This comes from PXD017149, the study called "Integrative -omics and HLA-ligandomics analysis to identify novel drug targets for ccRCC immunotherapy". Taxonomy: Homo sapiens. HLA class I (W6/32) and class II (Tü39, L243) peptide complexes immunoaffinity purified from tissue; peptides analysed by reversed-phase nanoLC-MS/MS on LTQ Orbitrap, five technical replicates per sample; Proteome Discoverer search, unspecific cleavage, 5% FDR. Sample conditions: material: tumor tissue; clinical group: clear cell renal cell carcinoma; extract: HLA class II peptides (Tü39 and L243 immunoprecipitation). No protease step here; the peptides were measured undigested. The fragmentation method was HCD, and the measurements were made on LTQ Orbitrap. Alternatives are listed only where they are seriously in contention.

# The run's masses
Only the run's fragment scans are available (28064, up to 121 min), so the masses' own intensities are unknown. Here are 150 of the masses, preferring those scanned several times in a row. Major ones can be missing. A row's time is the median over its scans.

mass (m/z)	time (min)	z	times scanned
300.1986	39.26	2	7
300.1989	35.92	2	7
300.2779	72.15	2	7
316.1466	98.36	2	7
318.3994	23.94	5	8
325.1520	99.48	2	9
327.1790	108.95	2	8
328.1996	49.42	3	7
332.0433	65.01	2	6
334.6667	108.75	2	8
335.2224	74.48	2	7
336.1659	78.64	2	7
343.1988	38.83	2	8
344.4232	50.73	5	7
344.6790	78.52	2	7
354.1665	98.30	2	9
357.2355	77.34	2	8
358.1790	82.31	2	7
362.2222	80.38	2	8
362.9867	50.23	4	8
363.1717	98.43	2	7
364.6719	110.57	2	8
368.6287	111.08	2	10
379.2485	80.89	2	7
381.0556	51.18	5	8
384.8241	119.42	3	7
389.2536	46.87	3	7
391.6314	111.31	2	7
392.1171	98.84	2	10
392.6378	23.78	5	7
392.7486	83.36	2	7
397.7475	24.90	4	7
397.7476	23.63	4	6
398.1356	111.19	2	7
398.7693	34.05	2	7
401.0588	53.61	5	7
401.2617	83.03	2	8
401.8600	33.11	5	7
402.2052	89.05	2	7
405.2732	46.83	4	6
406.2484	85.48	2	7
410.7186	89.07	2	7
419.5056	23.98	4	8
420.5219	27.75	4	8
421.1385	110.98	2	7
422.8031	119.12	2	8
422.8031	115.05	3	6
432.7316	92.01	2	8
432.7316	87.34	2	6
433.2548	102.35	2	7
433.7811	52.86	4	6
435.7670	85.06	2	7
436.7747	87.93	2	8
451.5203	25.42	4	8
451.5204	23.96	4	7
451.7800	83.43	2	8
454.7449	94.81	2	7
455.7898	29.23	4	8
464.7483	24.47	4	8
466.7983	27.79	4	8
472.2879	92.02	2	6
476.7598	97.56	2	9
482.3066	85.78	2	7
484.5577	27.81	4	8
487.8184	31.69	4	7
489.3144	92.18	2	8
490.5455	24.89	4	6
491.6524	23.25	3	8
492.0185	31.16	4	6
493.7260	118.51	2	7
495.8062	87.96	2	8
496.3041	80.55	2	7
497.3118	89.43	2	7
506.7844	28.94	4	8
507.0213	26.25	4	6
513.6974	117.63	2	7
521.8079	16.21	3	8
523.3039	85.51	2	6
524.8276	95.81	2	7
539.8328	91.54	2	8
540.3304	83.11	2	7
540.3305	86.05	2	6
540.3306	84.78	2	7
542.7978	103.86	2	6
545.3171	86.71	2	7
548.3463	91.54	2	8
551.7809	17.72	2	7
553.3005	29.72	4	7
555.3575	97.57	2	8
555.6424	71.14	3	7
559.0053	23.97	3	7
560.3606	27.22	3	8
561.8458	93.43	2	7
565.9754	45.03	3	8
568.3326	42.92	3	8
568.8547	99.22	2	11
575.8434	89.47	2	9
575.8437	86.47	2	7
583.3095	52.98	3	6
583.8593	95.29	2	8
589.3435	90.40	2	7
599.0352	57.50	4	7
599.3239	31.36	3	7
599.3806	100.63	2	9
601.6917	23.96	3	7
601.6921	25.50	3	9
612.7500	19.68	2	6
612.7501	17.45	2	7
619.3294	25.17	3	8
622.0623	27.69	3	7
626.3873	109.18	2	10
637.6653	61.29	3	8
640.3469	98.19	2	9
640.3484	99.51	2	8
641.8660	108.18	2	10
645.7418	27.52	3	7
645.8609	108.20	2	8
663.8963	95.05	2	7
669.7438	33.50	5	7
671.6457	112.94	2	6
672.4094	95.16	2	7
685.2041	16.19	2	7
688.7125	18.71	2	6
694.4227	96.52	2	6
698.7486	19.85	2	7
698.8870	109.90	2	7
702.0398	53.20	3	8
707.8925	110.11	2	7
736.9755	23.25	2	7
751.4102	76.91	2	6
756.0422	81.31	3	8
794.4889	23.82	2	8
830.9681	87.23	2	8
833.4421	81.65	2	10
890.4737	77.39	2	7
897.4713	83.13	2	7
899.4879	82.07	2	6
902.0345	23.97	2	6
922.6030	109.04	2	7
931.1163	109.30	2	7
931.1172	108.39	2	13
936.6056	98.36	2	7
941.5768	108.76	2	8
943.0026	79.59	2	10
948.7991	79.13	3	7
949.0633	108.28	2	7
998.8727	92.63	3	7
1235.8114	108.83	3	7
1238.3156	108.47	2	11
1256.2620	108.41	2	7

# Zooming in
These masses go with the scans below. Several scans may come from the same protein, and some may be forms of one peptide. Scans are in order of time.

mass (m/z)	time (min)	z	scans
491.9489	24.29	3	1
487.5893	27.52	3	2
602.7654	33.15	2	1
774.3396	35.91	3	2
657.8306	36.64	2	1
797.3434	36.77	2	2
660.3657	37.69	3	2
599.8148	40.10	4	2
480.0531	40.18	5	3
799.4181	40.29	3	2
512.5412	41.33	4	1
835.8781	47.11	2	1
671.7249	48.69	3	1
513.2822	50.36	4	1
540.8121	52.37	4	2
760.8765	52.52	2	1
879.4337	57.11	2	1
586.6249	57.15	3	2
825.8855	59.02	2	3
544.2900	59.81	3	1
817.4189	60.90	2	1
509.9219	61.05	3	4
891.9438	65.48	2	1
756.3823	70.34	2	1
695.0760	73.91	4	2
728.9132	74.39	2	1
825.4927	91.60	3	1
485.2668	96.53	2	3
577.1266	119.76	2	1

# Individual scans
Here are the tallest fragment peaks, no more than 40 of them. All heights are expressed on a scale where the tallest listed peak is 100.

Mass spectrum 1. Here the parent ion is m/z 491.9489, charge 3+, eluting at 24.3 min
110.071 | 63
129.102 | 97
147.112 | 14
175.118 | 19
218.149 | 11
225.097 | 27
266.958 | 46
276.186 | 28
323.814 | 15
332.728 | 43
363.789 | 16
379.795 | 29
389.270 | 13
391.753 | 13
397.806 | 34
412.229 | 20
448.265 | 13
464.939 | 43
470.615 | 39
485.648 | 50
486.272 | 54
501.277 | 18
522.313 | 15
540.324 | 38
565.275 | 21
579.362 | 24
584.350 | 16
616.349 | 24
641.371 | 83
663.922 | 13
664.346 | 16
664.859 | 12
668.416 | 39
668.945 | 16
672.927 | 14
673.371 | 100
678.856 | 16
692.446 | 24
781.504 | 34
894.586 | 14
Candidate: KNVRAQLVDM(+15.99)KR
Match confidence: high
Annotated peaks:
175.118 → y1
565.275 → y4
664.346 → y5
616.349 → y10^2
673.371 → y11^2
501.277 → y4-CH4SO
584.350 → y10-CH4SO^2
641.371 → y11-CH4SO^2
664.859 → y11-NH3^2
470.615 → p-CH4SO^3
486.272 → p-NH3^3
Probable co-eluting peptide: HSKIIIIKKGHAK [z=3] - y1 147.112, y2 218.149, b2 225.097, y4 412.229, y5 540.324, b5 579.362, y6 668.416, b6 692.446, y7 781.504, y8 894.586

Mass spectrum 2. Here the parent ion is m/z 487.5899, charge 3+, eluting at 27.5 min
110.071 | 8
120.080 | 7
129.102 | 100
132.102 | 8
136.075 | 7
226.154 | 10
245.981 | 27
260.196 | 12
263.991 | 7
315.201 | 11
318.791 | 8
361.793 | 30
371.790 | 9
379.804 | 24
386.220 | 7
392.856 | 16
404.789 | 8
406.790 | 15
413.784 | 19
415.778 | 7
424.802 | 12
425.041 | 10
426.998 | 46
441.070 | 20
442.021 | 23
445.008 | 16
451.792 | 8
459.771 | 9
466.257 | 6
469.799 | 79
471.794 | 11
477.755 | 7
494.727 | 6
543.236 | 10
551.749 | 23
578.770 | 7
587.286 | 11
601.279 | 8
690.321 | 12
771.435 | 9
Candidate: M(+15.99)RKEEPSNNVKL
Match confidence: high
Annotated peaks:
132.102 → y1
260.196 → y2
771.435 → y7
386.220 → y7^2
690.321 → b5
494.727 → b8^2
551.749 → b9^2
601.279 → b10^2
543.236 → b9-NH3^2
466.257 → p-CH4SO^3

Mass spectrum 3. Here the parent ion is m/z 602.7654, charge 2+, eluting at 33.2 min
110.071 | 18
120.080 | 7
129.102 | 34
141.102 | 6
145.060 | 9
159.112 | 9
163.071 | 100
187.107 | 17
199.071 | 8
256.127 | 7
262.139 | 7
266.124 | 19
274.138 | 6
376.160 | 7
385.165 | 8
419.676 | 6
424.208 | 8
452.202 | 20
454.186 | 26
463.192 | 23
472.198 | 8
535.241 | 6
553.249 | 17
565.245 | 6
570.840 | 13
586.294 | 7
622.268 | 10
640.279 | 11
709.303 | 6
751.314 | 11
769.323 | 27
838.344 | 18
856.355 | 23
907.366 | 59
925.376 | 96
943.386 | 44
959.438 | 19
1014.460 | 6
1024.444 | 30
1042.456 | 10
Candidate: AGHWTSESSVSG
Match confidence: very high
Annotated peaks:
163.071 → y2
262.139 → y3
565.245 → y6
266.124 → b3
452.202 → b4
553.249 → b5
640.279 → b6
769.323 → b7
385.165 → b7^2
856.355 → b8
943.386 → b9
472.198 → b9^2
1042.456 → b10
145.060 → y2-H2O
535.241 → b5-H2O
622.268 → b6-H2O
751.314 → b7-H2O
376.160 → b7-H2O^2
838.344 → b8-H2O
419.676 → b8-H2O^2
925.376 → b9-H2O
463.192 → b9-H2O^2
1024.444 → b10-H2O
424.208 → a4
1014.460 → a10
159.112 → internal SV-CO
187.107 → internal SV
256.127 → internal SSV-H2O
274.138 → internal SSV
110.071 → immonium H

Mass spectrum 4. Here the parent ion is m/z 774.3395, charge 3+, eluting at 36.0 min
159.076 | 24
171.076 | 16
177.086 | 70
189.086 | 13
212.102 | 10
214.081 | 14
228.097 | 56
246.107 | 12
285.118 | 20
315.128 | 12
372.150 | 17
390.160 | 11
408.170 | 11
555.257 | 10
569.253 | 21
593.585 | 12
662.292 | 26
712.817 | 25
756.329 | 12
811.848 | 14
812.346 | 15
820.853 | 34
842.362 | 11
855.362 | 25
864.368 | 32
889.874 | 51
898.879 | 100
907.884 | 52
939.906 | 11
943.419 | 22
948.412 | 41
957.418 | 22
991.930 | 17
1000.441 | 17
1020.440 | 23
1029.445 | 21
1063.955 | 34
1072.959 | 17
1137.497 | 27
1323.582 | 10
Candidate: NPGSSERGSAGHWTSESSVSGSTG
Match confidence: very high
Annotated peaks:
177.086 → y2
408.170 → y5
939.906 → y19^2
212.102 → b2
943.419 → b10
1000.441 → b11
1137.497 → b12
569.253 → b12^2
1323.582 → b13
662.292 → b13^2
712.817 → b14^2
756.329 → b15^2
820.853 → b16^2
864.368 → b17^2
907.884 → b18^2
957.418 → b19^2
1029.445 → b21^2
1072.959 → b22^2
159.076 → y2-H2O
246.107 → y3-H2O
390.160 → y5-H2O
855.362 → b9-NH3
811.848 → b16-H2O^2
812.346 → b16-NH3^2
898.879 → b18-H2O^2
948.412 → b19-H2O^2
991.930 → b20-H2O^2
1020.440 → b21-H2O^2
1063.955 → b22-H2O^2
171.076 → internal TS-H2O
189.086 → internal TS

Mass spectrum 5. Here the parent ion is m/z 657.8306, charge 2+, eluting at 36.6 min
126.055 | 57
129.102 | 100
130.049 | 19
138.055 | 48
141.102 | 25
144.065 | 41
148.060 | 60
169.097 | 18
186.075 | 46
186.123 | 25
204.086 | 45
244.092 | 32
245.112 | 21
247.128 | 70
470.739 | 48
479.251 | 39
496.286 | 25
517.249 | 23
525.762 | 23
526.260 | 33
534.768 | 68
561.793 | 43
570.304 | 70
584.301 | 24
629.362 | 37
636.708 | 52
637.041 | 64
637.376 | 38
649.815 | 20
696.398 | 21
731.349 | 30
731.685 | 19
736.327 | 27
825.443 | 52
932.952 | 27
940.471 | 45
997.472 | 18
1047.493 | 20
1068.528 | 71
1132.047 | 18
Candidate: (-17.03)-QAGKKSLEDQVE
Match confidence: very high
Annotated peaks:
148.060 → y1
247.128 → y2
496.286 → b5
696.398 → b7
825.443 → b8
940.471 → b9
470.739 → b9^2
1068.528 → b10
534.768 → b10^2
584.301 → b11^2
130.049 → y1-H2O
525.762 → b10-H2O^2
526.260 → b10-NH3^2

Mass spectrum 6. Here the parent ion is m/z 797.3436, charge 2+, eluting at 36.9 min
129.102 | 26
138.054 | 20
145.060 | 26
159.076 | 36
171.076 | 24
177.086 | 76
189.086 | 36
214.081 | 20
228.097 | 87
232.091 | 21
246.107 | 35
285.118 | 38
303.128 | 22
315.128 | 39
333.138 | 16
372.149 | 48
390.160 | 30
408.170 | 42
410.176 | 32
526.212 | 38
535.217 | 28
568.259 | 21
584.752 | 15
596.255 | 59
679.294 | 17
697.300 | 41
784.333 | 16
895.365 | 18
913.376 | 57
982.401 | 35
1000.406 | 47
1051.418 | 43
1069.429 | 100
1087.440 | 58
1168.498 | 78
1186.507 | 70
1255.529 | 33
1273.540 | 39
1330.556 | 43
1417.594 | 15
Relative to scan 4, the neutral mass is about 727.32 Da lighter. Recurring here: that scan's y2 and y5. Shifted by that mass: scan 4's b12 to 410.176 (b5 here), b13 to 596.255 (b6 here).
Candidate: GSAGHWTSESSVSGSTG
Match confidence: very high
Annotated peaks:
177.086 → y2
408.170 → y5
145.060 → b2
410.176 → b5
596.255 → b6
697.300 → b7
784.333 → b8
913.376 → b9
1000.406 → b10
1087.440 → b11
1186.507 → b12
1273.540 → b13
1330.556 → b14
1417.594 → b15
159.076 → y2-H2O
246.107 → y3-H2O
303.128 → y4-H2O
390.160 → y5-H2O
679.294 → b7-H2O
895.365 → b9-H2O
982.401 → b10-H2O
1069.429 → b11-H2O
535.217 → b11-H2O^2
1168.498 → b12-H2O
584.752 → b12-H2O^2
1255.529 → b13-H2O
568.259 → a6
171.076 → internal TS-H2O
189.086 → internal TS
214.081 → internal SGS-H2O
232.091 → internal SGS
333.138 → internal SGST

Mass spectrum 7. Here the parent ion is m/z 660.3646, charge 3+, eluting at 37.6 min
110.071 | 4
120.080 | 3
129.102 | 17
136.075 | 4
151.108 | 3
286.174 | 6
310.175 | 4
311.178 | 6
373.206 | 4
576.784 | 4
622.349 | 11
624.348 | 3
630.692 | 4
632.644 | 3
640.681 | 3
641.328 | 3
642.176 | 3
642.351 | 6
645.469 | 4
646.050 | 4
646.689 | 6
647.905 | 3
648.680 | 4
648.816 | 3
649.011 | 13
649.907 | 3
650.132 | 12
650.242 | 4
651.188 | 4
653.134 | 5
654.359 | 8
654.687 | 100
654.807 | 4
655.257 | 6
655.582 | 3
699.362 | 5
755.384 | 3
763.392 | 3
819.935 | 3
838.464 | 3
Candidate: none found

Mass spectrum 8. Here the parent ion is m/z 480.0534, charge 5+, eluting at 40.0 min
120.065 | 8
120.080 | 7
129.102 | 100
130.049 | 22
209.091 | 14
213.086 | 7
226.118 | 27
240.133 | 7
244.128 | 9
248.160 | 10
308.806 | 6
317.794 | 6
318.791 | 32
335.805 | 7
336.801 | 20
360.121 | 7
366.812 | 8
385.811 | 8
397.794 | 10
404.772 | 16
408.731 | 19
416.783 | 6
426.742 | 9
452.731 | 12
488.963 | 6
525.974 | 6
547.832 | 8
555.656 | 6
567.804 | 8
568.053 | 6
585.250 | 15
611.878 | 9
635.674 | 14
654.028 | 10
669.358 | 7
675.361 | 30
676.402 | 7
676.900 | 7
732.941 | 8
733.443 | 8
Candidate: (+42.01)-SDKPDM(+15.99)AEIEKFDKSKLKKT
Match confidence: very high
Annotated peaks:
120.065 → y1
248.160 → y2
416.783 → y7^2
547.832 → y9^2
611.878 → y10^2
676.402 → y11^2
732.941 → y12^2
488.963 → y12^3
555.656 → y14^3
675.361 → y17^3
130.049 → b1
585.250 → b5
360.121 → internal PDM(+15.99)
120.080 → immonium F
676.900 → y11^2 iso1
733.443 → y12^2 iso1

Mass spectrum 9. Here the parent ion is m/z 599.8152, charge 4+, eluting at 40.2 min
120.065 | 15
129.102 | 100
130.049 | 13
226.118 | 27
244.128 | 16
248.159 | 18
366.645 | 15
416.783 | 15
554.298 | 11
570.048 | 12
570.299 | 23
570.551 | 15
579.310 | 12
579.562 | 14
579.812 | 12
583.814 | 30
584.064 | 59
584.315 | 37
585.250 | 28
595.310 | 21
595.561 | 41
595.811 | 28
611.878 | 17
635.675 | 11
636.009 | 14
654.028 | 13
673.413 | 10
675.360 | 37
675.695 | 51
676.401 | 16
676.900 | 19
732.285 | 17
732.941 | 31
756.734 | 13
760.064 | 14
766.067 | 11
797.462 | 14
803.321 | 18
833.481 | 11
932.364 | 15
The same neutral mass as scan 8, at another charge and at about the same time. The peaks in common include that scan's b5, y1, y2, y7^2, y10^2, y11^2, y12^2 and y17^3.
Candidate: (+42.01)-SDKPDM(+15.99)AEIEKFDKSKLKKT
Match confidence: very high
Annotated peaks:
120.065 → y1
248.159 → y2
416.783 → y7^2
611.878 → y10^2
676.401 → y11^2
732.941 → y12^2
797.462 → y13^2
675.360 → y17^3
130.049 → b1
585.250 → b5
732.285 → b6
366.645 → b6^2
803.321 → b7
932.364 → b8
583.814 → p-CH4SO^4
595.310 → p-H2O^4
595.561 → p-NH3^4
584.064 → p-CH4SO^4 iso1
584.315 → p-CH4SO^4 iso2
595.811 → p-NH3^4 iso1
675.695 → y17^3 iso1
676.900 → y11^2 iso1

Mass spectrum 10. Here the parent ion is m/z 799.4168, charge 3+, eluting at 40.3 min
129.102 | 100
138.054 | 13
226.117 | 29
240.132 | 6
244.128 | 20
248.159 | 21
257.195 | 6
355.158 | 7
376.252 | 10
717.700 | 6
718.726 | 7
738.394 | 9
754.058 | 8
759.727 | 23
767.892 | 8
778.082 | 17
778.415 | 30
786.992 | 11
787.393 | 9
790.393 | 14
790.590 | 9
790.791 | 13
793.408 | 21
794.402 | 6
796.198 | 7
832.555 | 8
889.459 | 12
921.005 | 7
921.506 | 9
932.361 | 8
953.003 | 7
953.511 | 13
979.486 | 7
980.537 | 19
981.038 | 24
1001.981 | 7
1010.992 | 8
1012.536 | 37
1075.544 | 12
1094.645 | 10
Candidate: (+42.01)-SDKPDM(+15.99)AEIEKFDKSKLKKT
Match confidence: high
Annotated peaks:
248.159 → y2
376.252 → y3
832.555 → y7
1094.645 → y9
1012.536 → y17^2
932.361 → b8
1010.992 → b17^2
980.537 → y17-CH4SO^2
355.158 → b3-H2O
1001.981 → b17-H2O^2
778.082 → p-CH4SO^3
793.408 → p-H2O^3
778.415 → p-CH4SO^3 iso1
981.038 → y17-CH4SO^2 iso1

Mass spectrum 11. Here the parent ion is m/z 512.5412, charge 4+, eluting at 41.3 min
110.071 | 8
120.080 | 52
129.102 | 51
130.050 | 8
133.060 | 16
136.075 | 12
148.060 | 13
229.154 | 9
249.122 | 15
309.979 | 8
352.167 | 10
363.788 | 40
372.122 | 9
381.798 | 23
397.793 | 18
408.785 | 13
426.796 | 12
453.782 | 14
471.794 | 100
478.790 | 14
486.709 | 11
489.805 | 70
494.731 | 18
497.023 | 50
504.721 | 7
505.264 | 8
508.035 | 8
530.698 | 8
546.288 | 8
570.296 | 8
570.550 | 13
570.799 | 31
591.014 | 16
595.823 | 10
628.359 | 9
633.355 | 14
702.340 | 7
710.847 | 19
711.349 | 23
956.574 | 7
Candidate: FEKSKEQLTPLIKKAGTE
Match confidence: high
Annotated peaks:
148.060 → y1
505.264 → y5
633.355 → y6
956.574 → y9
478.790 → y9^2
591.014 → y16^3
546.288 → b9^2
130.050 → y1-H2O
249.122 → a2
508.035 → p-H2O^4
120.080 → immonium F

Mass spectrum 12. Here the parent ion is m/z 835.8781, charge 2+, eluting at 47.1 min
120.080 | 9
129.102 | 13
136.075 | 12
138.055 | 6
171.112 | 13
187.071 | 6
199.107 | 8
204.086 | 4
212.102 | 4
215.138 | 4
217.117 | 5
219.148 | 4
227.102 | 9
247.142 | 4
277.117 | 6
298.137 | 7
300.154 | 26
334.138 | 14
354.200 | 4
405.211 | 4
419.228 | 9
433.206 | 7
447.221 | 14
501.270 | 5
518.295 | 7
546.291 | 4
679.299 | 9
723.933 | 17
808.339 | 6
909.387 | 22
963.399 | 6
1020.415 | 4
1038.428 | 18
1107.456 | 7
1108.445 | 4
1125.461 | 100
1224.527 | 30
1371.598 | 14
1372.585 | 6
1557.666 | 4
Candidate: LGEFVSETESRGSESG
Match confidence: very high
Annotated peaks:
679.299 → y7
808.339 → y8
909.387 → y9
1038.428 → y10
1125.461 → y11
1224.527 → y12
1371.598 → y13
1557.666 → y15
171.112 → b2
300.154 → b3
447.221 → b4
546.291 → b5
1020.415 → y10-H2O
1107.456 → y11-H2O
419.228 → a4
518.295 → a5
187.071 → internal GE
219.148 → internal FV-CO
247.142 → internal FV
277.117 → internal EF
334.138 → internal GEF
433.206 → internal GEFV
120.080 → immonium F

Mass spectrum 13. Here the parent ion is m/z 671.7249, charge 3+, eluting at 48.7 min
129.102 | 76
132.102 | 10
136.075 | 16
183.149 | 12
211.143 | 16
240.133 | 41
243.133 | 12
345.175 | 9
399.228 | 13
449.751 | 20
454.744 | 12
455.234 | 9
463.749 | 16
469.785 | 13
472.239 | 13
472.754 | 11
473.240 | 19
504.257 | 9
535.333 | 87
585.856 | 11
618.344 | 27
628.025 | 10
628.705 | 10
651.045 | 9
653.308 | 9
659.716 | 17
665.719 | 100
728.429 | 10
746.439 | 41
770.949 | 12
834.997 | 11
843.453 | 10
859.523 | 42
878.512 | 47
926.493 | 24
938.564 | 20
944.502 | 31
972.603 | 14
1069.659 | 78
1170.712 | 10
Candidate: EKSKEQLTPLIKKAGTEL
Match confidence: very high
Annotated peaks:
132.102 → y1
618.344 → y6
746.439 → y7
859.523 → y8
972.603 → y9
1069.659 → y10
535.333 → y10^2
1170.712 → y11
585.856 → y11^2
770.949 → y14^2
834.997 → y15^2
878.512 → y16^2
628.705 → y17^3
345.175 → b3
843.453 → b7
944.502 → b8
472.754 → b8^2
243.133 → y2-H2O
472.239 → y5-H2O
728.429 → y7-H2O
240.133 → b2-H2O
926.493 → b8-H2O
463.749 → b8-H2O^2
665.719 → p-H2O^3
183.149 → internal PL-CO
211.143 → internal PL

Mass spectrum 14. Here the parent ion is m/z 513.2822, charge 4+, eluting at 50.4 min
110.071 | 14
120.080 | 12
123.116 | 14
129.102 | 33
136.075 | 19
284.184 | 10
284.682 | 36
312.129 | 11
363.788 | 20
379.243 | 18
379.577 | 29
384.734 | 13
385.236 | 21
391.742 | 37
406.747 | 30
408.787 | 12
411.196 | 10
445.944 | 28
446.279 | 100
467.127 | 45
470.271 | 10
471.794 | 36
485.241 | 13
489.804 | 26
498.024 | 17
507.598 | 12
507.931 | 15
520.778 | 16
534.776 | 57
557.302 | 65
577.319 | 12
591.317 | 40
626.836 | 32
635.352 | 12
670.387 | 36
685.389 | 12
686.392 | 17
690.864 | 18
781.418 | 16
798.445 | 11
Candidate: KYYGTREAVIAQISSHVK
Match confidence: high
Annotated peaks:
470.271 → y4
557.302 → y5
670.387 → y6
798.445 → y7
485.241 → b8^2
534.776 → b9^2
591.317 → b10^2
626.836 → b11^2
690.864 → b12^2
129.102 → y1-H2O
781.418 → y7-NH3
312.129 → internal SSH
411.196 → internal SSHV
110.071 → immonium H
136.075 → immonium Y

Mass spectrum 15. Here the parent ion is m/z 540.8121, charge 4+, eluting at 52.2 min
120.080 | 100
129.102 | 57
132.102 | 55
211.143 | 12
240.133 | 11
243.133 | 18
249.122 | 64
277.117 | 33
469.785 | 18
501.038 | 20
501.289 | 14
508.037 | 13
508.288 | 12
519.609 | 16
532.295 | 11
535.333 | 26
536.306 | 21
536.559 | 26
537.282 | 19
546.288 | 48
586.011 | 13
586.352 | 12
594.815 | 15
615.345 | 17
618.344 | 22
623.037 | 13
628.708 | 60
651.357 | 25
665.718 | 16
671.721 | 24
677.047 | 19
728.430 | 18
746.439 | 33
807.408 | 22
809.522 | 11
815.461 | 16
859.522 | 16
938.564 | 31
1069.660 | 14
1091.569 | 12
Against scan 11, this peptide measures about 113.08 Da heavier. The peaks in common include scan 11's b9^2. Moved by the same mass, divided by the ion's charge: scan 11's y5 to 618.344 (y6 here), y6 to 746.439 (y7 here), y9 to 1069.660 (y10 here), y9^2 to 535.333 (y10^2 here), y16^3 to 628.708 (y17^3 here).
Candidate: FEKSKEQLTPLIKKAGTEL
Match confidence: very high
Annotated peaks:
132.102 → y1
618.344 → y6
746.439 → y7
859.522 → y8
1069.660 → y10
535.333 → y10^2
586.011 → y16^3
628.708 → y17^3
671.721 → y18^3
277.117 → b2
1091.569 → b9
546.288 → b9^2
594.815 → b10^2
651.357 → b11^2
677.047 → b18^3
243.133 → y2-H2O
728.430 → y7-H2O
537.282 → b9-H2O^2
249.122 → a2
536.306 → p-H2O^4
536.559 → p-NH3^4
211.143 → internal PL
120.080 → immonium F

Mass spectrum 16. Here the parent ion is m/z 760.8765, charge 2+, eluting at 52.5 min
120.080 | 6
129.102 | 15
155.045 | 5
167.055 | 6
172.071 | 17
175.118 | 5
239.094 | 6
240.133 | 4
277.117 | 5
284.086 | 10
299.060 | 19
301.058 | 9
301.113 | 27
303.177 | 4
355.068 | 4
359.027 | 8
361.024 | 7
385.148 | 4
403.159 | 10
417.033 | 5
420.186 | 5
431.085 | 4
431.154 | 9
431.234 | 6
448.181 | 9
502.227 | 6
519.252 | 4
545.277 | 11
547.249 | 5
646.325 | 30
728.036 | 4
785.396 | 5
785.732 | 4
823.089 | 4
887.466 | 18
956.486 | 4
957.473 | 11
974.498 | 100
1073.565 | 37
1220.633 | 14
Candidate: GNEFVSQLTNQQR
Match confidence: very high
Annotated peaks:
175.118 → y1
303.177 → y2
431.234 → y3
545.277 → y4
646.325 → y5
887.466 → y7
974.498 → y8
1073.565 → y9
1220.633 → y10
172.071 → b2
301.113 → b3
448.181 → b4
547.249 → b5
956.486 → y8-H2O
957.473 → y8-NH3
155.045 → b2-NH3
284.086 → b3-NH3
431.154 → b4-NH3
420.186 → a4
519.252 → a5
277.117 → internal EF
120.080 → immonium F

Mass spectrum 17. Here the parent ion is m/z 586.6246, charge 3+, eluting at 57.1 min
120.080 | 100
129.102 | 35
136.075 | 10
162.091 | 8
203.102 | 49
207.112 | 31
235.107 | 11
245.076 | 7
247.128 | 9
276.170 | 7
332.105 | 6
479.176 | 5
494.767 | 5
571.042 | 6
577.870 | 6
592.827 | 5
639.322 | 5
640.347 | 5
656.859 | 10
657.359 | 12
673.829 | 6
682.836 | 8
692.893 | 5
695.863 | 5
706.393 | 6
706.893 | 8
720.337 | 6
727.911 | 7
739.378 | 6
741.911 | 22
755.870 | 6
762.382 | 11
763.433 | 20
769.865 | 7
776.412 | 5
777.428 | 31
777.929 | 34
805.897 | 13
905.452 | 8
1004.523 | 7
Candidate: FSDEFKVETSNKVLD
Match confidence: very high
Annotated peaks:
247.128 → y2
776.412 → y7
905.452 → y8
1004.523 → y9
640.347 → y11^2
762.382 → y13^2
805.897 → y14^2
235.107 → b2
479.176 → b4
657.359 → y6-H2O
695.863 → y12-H2O^2
207.112 → a2
245.076 → internal DE
276.170 → internal FK
332.105 → internal SDE
120.080 → immonium F

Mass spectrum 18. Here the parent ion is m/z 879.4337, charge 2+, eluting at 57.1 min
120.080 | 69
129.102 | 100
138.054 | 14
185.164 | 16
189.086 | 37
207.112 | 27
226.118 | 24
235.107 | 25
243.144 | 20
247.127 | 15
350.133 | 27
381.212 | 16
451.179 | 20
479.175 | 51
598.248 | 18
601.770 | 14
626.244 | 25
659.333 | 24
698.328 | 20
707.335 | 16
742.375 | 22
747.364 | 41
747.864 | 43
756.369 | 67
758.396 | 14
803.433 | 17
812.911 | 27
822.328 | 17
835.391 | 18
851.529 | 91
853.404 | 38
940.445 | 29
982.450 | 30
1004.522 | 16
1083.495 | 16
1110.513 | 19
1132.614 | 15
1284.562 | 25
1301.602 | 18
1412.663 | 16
The same neutral mass as scan 17, in a different charge state and at about the same time. Recurring here: that scan's b2, b4, y2 and y9.
Candidate: FSDEFKVETSNKVLD
Match confidence: very high
Annotated peaks:
247.127 → y2
1004.522 → y9
1132.614 → y10
235.107 → b2
350.133 → b3
479.175 → b4
626.244 → b5
853.404 → b7
982.450 → b8
1083.495 → b9
1284.562 → b11
1412.663 → b12
756.369 → b13^2
812.911 → b14^2
758.396 → y7-H2O
835.391 → b7-H2O
698.328 → b12-NH3^2
747.364 → b13-H2O^2
207.112 → a2
451.179 → a4
598.248 → a5
189.086 → internal TS
243.144 → internal NK
120.080 → immonium F
747.864 → b13-H2O^2 iso1

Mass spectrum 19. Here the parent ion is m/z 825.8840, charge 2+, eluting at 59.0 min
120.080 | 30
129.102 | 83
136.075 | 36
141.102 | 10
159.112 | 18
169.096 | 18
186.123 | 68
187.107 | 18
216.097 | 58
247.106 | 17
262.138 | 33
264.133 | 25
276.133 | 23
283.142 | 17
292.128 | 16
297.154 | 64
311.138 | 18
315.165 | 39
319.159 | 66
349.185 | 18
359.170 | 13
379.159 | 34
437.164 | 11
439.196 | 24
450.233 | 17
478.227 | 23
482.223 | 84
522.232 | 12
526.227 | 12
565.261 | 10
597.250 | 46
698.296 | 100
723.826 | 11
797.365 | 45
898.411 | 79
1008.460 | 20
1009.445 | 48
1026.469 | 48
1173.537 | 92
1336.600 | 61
Candidate: VSQYFQTVTDYGKD
Match confidence: very high
Annotated peaks:
262.138 → y2
319.159 → y3
482.223 → y4
597.250 → y5
698.296 → y6
797.365 → y7
898.411 → y8
1026.469 → y9
1173.537 → y10
1336.600 → y11
187.107 → b2
315.165 → b3
478.227 → b4
1008.460 → y9-H2O
1009.445 → y9-NH3
723.826 → y12-H2O^2
169.096 → b2-H2O
297.154 → b3-H2O
159.112 → a2
450.233 → a4
186.123 → internal GK
216.097 → internal SQ
264.133 → internal QY-CO
276.133 → internal FQ
283.142 → internal YF-CO
292.128 → internal QY
311.138 → internal YF
349.185 → internal YGK
379.159 → internal SQY
437.164 → internal TDYG
439.196 → internal QYF
526.227 → internal SQYF
120.080 → immonium F
136.075 → immonium Y

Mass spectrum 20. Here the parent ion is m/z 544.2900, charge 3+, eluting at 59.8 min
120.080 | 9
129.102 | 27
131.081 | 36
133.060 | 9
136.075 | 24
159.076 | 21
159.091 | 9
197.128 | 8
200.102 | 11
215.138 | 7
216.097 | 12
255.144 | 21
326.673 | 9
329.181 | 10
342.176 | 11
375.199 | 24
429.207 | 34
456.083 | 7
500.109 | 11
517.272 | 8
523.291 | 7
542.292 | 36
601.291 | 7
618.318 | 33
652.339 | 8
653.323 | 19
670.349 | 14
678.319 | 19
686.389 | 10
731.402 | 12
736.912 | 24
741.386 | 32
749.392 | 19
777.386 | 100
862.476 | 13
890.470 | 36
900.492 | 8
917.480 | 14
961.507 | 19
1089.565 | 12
Candidate: YGTREAVIAQISSHV
Match confidence: very high
Annotated peaks:
255.144 → y2
342.176 → y3
429.207 → y4
542.292 → y5
670.349 → y6
741.386 → y7
678.319 → b6
777.386 → b7
890.470 → b8
961.507 → b9
1089.565 → b10
652.339 → y6-H2O
653.323 → y6-NH3
326.673 → y6-H2O^2
749.392 → a7
862.476 → a8
200.102 → internal AQ
329.181 → internal QIS
136.075 → immonium Y
Probable co-eluting peptide: SATNIVKWITKQQN [z=3] - y1 133.060, b2 159.076, y4 517.272, y5 618.318, y6 731.402, b8 900.492, y7 917.480

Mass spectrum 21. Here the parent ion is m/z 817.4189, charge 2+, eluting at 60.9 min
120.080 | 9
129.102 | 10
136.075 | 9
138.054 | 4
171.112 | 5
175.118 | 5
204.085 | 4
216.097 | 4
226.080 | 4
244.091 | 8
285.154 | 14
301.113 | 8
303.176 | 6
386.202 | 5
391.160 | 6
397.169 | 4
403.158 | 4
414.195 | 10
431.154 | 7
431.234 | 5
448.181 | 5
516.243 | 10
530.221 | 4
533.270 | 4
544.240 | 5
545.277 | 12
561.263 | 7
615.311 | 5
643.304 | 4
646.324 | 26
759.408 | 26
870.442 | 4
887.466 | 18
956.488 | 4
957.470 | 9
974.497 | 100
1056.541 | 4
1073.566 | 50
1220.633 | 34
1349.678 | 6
Relative to scan 16, the neutral mass is about 113.08 Da heavier. The peaks in common include that scan's y2, y3, y4, y5, y7, y8, y9 and y10. Shifted by that mass: scan 16's b2 to 285.154 (b3 here), b3 to 414.195 (b4 here), b4 to 561.263 (b5 here).
Candidate: LGNEFVSQLTNQQR
Match confidence: very high
Annotated peaks:
175.118 → y1
303.176 → y2
431.234 → y3
545.277 → y4
646.324 → y5
759.408 → y6
887.466 → y7
974.497 → y8
1073.566 → y9
1220.633 → y10
1349.678 → y11
171.112 → b2
285.154 → b3
414.195 → b4
561.263 → b5
870.442 → y7-NH3
956.488 → y8-H2O
957.470 → y8-NH3
1056.541 → y9-NH3
397.169 → b4-NH3
544.240 → b5-NH3
643.304 → b6-NH3
386.202 → a4
533.270 → a5
216.097 → internal SQ
226.080 → internal NE-H2O
244.091 → internal NE
301.113 → internal GNE
391.160 → internal NEF
448.181 → internal GNEF
120.080 → immonium F

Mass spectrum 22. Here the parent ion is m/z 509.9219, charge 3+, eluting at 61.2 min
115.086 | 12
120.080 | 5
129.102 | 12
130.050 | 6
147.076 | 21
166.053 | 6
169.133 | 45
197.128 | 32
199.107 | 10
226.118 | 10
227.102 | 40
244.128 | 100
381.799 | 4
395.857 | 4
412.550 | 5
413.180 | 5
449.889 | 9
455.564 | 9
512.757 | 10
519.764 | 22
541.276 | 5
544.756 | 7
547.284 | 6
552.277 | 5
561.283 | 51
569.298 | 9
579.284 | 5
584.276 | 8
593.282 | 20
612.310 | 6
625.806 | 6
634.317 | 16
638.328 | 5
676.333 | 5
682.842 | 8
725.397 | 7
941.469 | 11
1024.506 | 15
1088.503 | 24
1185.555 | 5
Candidate: VPPEWKALTDM(+15.99)PQ
Match confidence: high
Annotated peaks:
147.076 → y1
244.128 → y2
197.128 → b2
569.298 → b10^2
130.050 → y1-NH3
226.118 → y2-H2O
227.102 → y2-NH3
1088.503 → y9-NH3
544.756 → y9-NH3^2
634.317 → b11-NH3^2
682.842 → b12-NH3^2
169.133 → a2
413.180 → internal PEW
541.276 → internal PEWK
612.310 → internal PEWKA
638.328 → internal PPEWK
725.397 → internal PEWKAL

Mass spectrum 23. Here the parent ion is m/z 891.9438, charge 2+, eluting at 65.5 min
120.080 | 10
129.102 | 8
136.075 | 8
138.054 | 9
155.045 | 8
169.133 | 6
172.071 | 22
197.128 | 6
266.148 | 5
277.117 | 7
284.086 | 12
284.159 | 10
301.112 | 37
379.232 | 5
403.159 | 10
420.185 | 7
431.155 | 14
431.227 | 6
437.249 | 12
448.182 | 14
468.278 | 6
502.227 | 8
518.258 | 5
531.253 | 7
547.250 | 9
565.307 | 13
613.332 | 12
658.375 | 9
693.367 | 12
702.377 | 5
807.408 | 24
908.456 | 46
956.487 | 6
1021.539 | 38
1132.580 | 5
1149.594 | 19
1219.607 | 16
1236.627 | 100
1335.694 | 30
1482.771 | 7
Relative to scan 16, the neutral mass is about 262.13 Da heavier. The peaks in common include that scan's b2, b3, b4 and b5. Moved by the same mass: scan 16's y1 to 437.249 (y3 here), y2 to 565.307 (y4 here), y3 to 693.367 (y5 here), y4 to 807.408 (y6 here), y5 to 908.456 (y7 here).
Candidate: GNEFVSQLTNQQRYV
Match confidence: very high
Annotated peaks:
437.249 → y3
565.307 → y4
693.367 → y5
807.408 → y6
908.456 → y7
1021.539 → y8
1149.594 → y9
1236.627 → y10
1335.694 → y11
1482.771 → y12
172.071 → b2
301.112 → b3
448.182 → b4
547.250 → b5
1132.580 → y9-NH3
1219.607 → y10-NH3
155.045 → b2-NH3
284.086 → b3-NH3
431.155 → b4-NH3
420.185 → a4
277.117 → internal EF
120.080 → immonium F
136.075 → immonium Y

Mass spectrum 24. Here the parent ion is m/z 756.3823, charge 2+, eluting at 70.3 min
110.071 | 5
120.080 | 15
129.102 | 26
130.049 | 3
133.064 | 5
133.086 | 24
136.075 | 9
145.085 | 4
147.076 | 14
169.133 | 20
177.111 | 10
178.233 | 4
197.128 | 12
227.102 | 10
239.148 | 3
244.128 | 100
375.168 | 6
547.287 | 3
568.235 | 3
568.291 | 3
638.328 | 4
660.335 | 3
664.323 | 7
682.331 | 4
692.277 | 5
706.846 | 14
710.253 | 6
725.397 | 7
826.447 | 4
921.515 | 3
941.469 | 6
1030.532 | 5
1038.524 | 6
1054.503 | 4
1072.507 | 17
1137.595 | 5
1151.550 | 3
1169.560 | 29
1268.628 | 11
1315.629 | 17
Compared with scan 22, this peptide measures about 15.99 Da lighter. Shared peaks include scan 22's b2, y1 and y2.
Candidate: VPPEWKALTDMPQ
Match confidence: very high
Annotated peaks:
147.076 → y1
244.128 → y2
375.168 → y3
1315.629 → y11
706.846 → y12^2
197.128 → b2
921.515 → b8
1137.595 → b10
1268.628 → b11
130.049 → y1-NH3
227.102 → y2-NH3
1072.507 → y9-NH3
169.133 → a2
638.328 → internal PPEWK
725.397 → internal PEWKAL

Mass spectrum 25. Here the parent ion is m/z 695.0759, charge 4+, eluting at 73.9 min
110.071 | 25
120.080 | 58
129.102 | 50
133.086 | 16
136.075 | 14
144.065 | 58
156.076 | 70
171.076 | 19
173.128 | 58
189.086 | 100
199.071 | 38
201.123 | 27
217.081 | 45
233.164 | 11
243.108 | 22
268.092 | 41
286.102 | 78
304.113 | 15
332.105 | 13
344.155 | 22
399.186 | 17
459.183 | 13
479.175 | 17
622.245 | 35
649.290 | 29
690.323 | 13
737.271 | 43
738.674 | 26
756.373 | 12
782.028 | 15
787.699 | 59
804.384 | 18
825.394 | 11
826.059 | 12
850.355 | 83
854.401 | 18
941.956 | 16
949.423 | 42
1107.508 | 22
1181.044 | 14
Candidate: DTSLFSDEFKVETSNKVLDYDTSH
Match confidence: very high
Annotated peaks:
156.076 → y1
243.108 → y2
344.155 → y3
459.183 → y4
622.245 → y5
737.271 → y6
850.355 → y7
949.423 → y8
690.323 → y12^2
804.384 → y14^2
941.956 → y16^2
1107.508 → y19^2
738.674 → y19^3
1181.044 → y20^2
787.699 → y20^3
825.394 → y21^3
854.401 → y22^3
217.081 → b2
304.113 → b3
199.071 → b2-H2O
286.102 → b3-H2O
399.186 → b4-H2O
189.086 → a2
173.128 → internal SL-CO
201.123 → internal SL
332.105 → internal SDE
479.175 → internal FSDE
110.071 → immonium H
120.080 → immonium F
136.075 → immonium Y

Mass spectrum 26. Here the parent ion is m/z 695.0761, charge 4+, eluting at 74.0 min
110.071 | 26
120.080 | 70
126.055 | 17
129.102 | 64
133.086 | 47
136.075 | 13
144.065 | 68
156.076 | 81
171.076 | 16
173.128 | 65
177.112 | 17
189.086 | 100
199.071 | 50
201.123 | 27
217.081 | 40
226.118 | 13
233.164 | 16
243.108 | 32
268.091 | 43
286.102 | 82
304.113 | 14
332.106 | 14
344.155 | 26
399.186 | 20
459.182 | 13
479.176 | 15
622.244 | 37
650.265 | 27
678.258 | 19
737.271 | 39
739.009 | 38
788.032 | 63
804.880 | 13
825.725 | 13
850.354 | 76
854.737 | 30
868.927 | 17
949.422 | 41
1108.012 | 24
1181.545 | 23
The same precursor as scan 25 and at about the same time. Shared peaks include that scan's y1, y2, y3, y4, y5, y6, y7 and y8.
Candidate: DTSLFSDEFKVETSNKVLDYDTSH
Match confidence: high
Annotated peaks:
156.076 → y1
243.108 → y2
344.155 → y3
459.182 → y4
622.244 → y5
737.271 → y6
850.354 → y7
949.422 → y8
217.081 → b2
304.113 → b3
199.071 → b2-H2O
286.102 → b3-H2O
399.186 → b4-H2O
189.086 → a2
173.128 → internal SL-CO
201.123 → internal SL
332.106 → internal SDE
479.176 → internal FSDE
110.071 → immonium H
120.080 → immonium F
136.075 → immonium Y

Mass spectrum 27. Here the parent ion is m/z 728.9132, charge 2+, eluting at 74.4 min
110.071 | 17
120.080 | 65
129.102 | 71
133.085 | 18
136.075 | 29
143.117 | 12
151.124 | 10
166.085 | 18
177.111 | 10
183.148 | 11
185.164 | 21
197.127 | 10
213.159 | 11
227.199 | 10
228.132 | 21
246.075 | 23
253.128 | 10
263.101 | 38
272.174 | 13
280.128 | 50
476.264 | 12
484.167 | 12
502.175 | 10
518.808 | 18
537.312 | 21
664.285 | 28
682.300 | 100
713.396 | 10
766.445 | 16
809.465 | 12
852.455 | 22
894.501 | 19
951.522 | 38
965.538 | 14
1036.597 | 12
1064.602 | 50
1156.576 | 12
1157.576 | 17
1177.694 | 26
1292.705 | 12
Candidate: VLKGDGPVQGIINF
Match confidence: very high
Annotated peaks:
166.085 → y1
280.128 → y2
213.159 → b2
766.445 → b8
894.501 → b9
951.522 → b10
476.264 → b10^2
1064.602 → b11
1177.694 → b12
263.101 → y2-NH3
185.164 → a2
120.080 → immonium F

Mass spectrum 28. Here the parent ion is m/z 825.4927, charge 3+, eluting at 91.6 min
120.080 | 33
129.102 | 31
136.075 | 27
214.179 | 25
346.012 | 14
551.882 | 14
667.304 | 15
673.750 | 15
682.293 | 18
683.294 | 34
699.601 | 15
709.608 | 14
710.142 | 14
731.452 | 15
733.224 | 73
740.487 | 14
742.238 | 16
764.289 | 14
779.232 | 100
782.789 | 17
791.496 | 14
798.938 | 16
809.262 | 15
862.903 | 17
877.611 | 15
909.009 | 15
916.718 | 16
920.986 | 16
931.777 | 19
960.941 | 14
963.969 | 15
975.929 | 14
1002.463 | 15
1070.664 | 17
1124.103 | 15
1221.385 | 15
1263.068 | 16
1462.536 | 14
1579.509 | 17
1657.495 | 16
Candidate: unknown

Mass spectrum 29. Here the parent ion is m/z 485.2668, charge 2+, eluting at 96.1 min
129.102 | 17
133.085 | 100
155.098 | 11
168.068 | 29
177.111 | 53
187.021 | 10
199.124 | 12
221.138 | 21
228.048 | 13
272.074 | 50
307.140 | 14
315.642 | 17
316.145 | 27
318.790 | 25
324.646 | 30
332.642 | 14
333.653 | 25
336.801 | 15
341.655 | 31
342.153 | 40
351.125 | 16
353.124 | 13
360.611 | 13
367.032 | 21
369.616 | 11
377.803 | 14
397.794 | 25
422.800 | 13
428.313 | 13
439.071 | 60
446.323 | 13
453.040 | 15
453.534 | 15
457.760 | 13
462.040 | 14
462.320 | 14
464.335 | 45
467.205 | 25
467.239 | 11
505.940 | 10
Candidate: none found

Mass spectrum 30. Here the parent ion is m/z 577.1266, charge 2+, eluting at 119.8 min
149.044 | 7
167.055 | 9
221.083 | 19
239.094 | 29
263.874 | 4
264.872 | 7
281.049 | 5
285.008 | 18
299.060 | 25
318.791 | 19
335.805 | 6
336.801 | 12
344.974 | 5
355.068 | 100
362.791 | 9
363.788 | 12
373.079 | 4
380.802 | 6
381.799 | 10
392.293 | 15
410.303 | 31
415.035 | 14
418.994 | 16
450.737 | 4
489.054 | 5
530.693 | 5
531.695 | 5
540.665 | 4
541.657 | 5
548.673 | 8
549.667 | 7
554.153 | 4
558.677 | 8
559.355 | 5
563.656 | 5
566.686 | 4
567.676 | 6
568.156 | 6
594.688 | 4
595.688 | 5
Candidate: none found

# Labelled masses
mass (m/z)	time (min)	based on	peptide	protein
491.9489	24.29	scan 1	KNVRAQLVDM(+15.99)KR	FGA
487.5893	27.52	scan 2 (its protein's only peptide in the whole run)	M(+15.99)RKEEPSNNVKL	KPNB1 (rests on one peptide)
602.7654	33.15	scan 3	AGHWTSESSVSG	FGA
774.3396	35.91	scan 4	NPGSSERGSAGHWTSESSVSGSTG	FGA
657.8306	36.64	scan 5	(-17.03)-QAGKKSLEDQVE	PRKCSH
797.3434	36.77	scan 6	GSAGHWTSESSVSGSTG	FGA
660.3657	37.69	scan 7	unassigned	-
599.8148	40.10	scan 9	(+42.01)-SDKPDM(+15.99)AEIEKFDKSKLKKT	TMSB4X
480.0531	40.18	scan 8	(+42.01)-SDKPDM(+15.99)AEIEKFDKSKLKKT	TMSB4X
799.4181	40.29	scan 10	(+42.01)-SDKPDM(+15.99)AEIEKFDKSKLKKT	TMSB4X
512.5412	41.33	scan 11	FEKSKEQLTPLIKKAGTE	APOA2
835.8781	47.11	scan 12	LGEFVSETESRGSESG	FGA
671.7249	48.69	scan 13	EKSKEQLTPLIKKAGTEL	APOA2
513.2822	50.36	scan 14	KYYGTREAVIAQISSHVK	ADAM10
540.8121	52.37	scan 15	FEKSKEQLTPLIKKAGTEL	APOA2
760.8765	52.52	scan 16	GNEFVSQLTNQQR	ANGPT2
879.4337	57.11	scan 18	FSDEFKVETSNKVLD	ADAM10
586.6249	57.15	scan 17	FSDEFKVETSNKVLD	ADAM10
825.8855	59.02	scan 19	VSQYFQTVTDYGKD	APOA2
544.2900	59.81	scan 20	YGTREAVIAQISSHV	ADAM10
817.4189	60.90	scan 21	LGNEFVSQLTNQQR	ANGPT2
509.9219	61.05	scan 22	VPPEWKALTDM(+15.99)PQ	FGA
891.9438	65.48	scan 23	GNEFVSQLTNQQRYV	ANGPT2
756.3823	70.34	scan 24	VPPEWKALTDMPQ	FGA
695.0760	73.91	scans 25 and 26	DTSLFSDEFKVETSNKVLDYDTSH	ADAM10
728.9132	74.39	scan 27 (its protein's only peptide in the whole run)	VLKGDGPVQGIINF	SOD1 (rests on one peptide)
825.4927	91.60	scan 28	unassigned	-
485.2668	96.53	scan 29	unassigned	-
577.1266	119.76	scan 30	unassigned	-

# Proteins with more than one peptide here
- Scans 1, 3, 4, 6, 12, 22 and 24: 6 peptides of Fibrinogen alpha chain (FGA, P02671). These scans cover residues 157-168, 244-256, 361-384 and 537-552 of its 866 residues.
- Scans 11, 13, 15 and 19: 4 peptides of Apolipoprotein A-II (APOA2, P02652). These scans cover residues 34-47 and 65-83 of its 100 residues.
- Scans 14, 17, 18, 20, 25 and 26: 4 peptides of Disintegrin and metalloproteinase domain-containing protein 10 (ADAM10, O14672). These scans cover residues 78-101 and 234-251 of its 748 residues.
- Scans 16, 21 and 23: 3 peptides of Angiopoietin-2 (ANGPT2, O15123). These scans cover residues 355-370 of its 496 residues.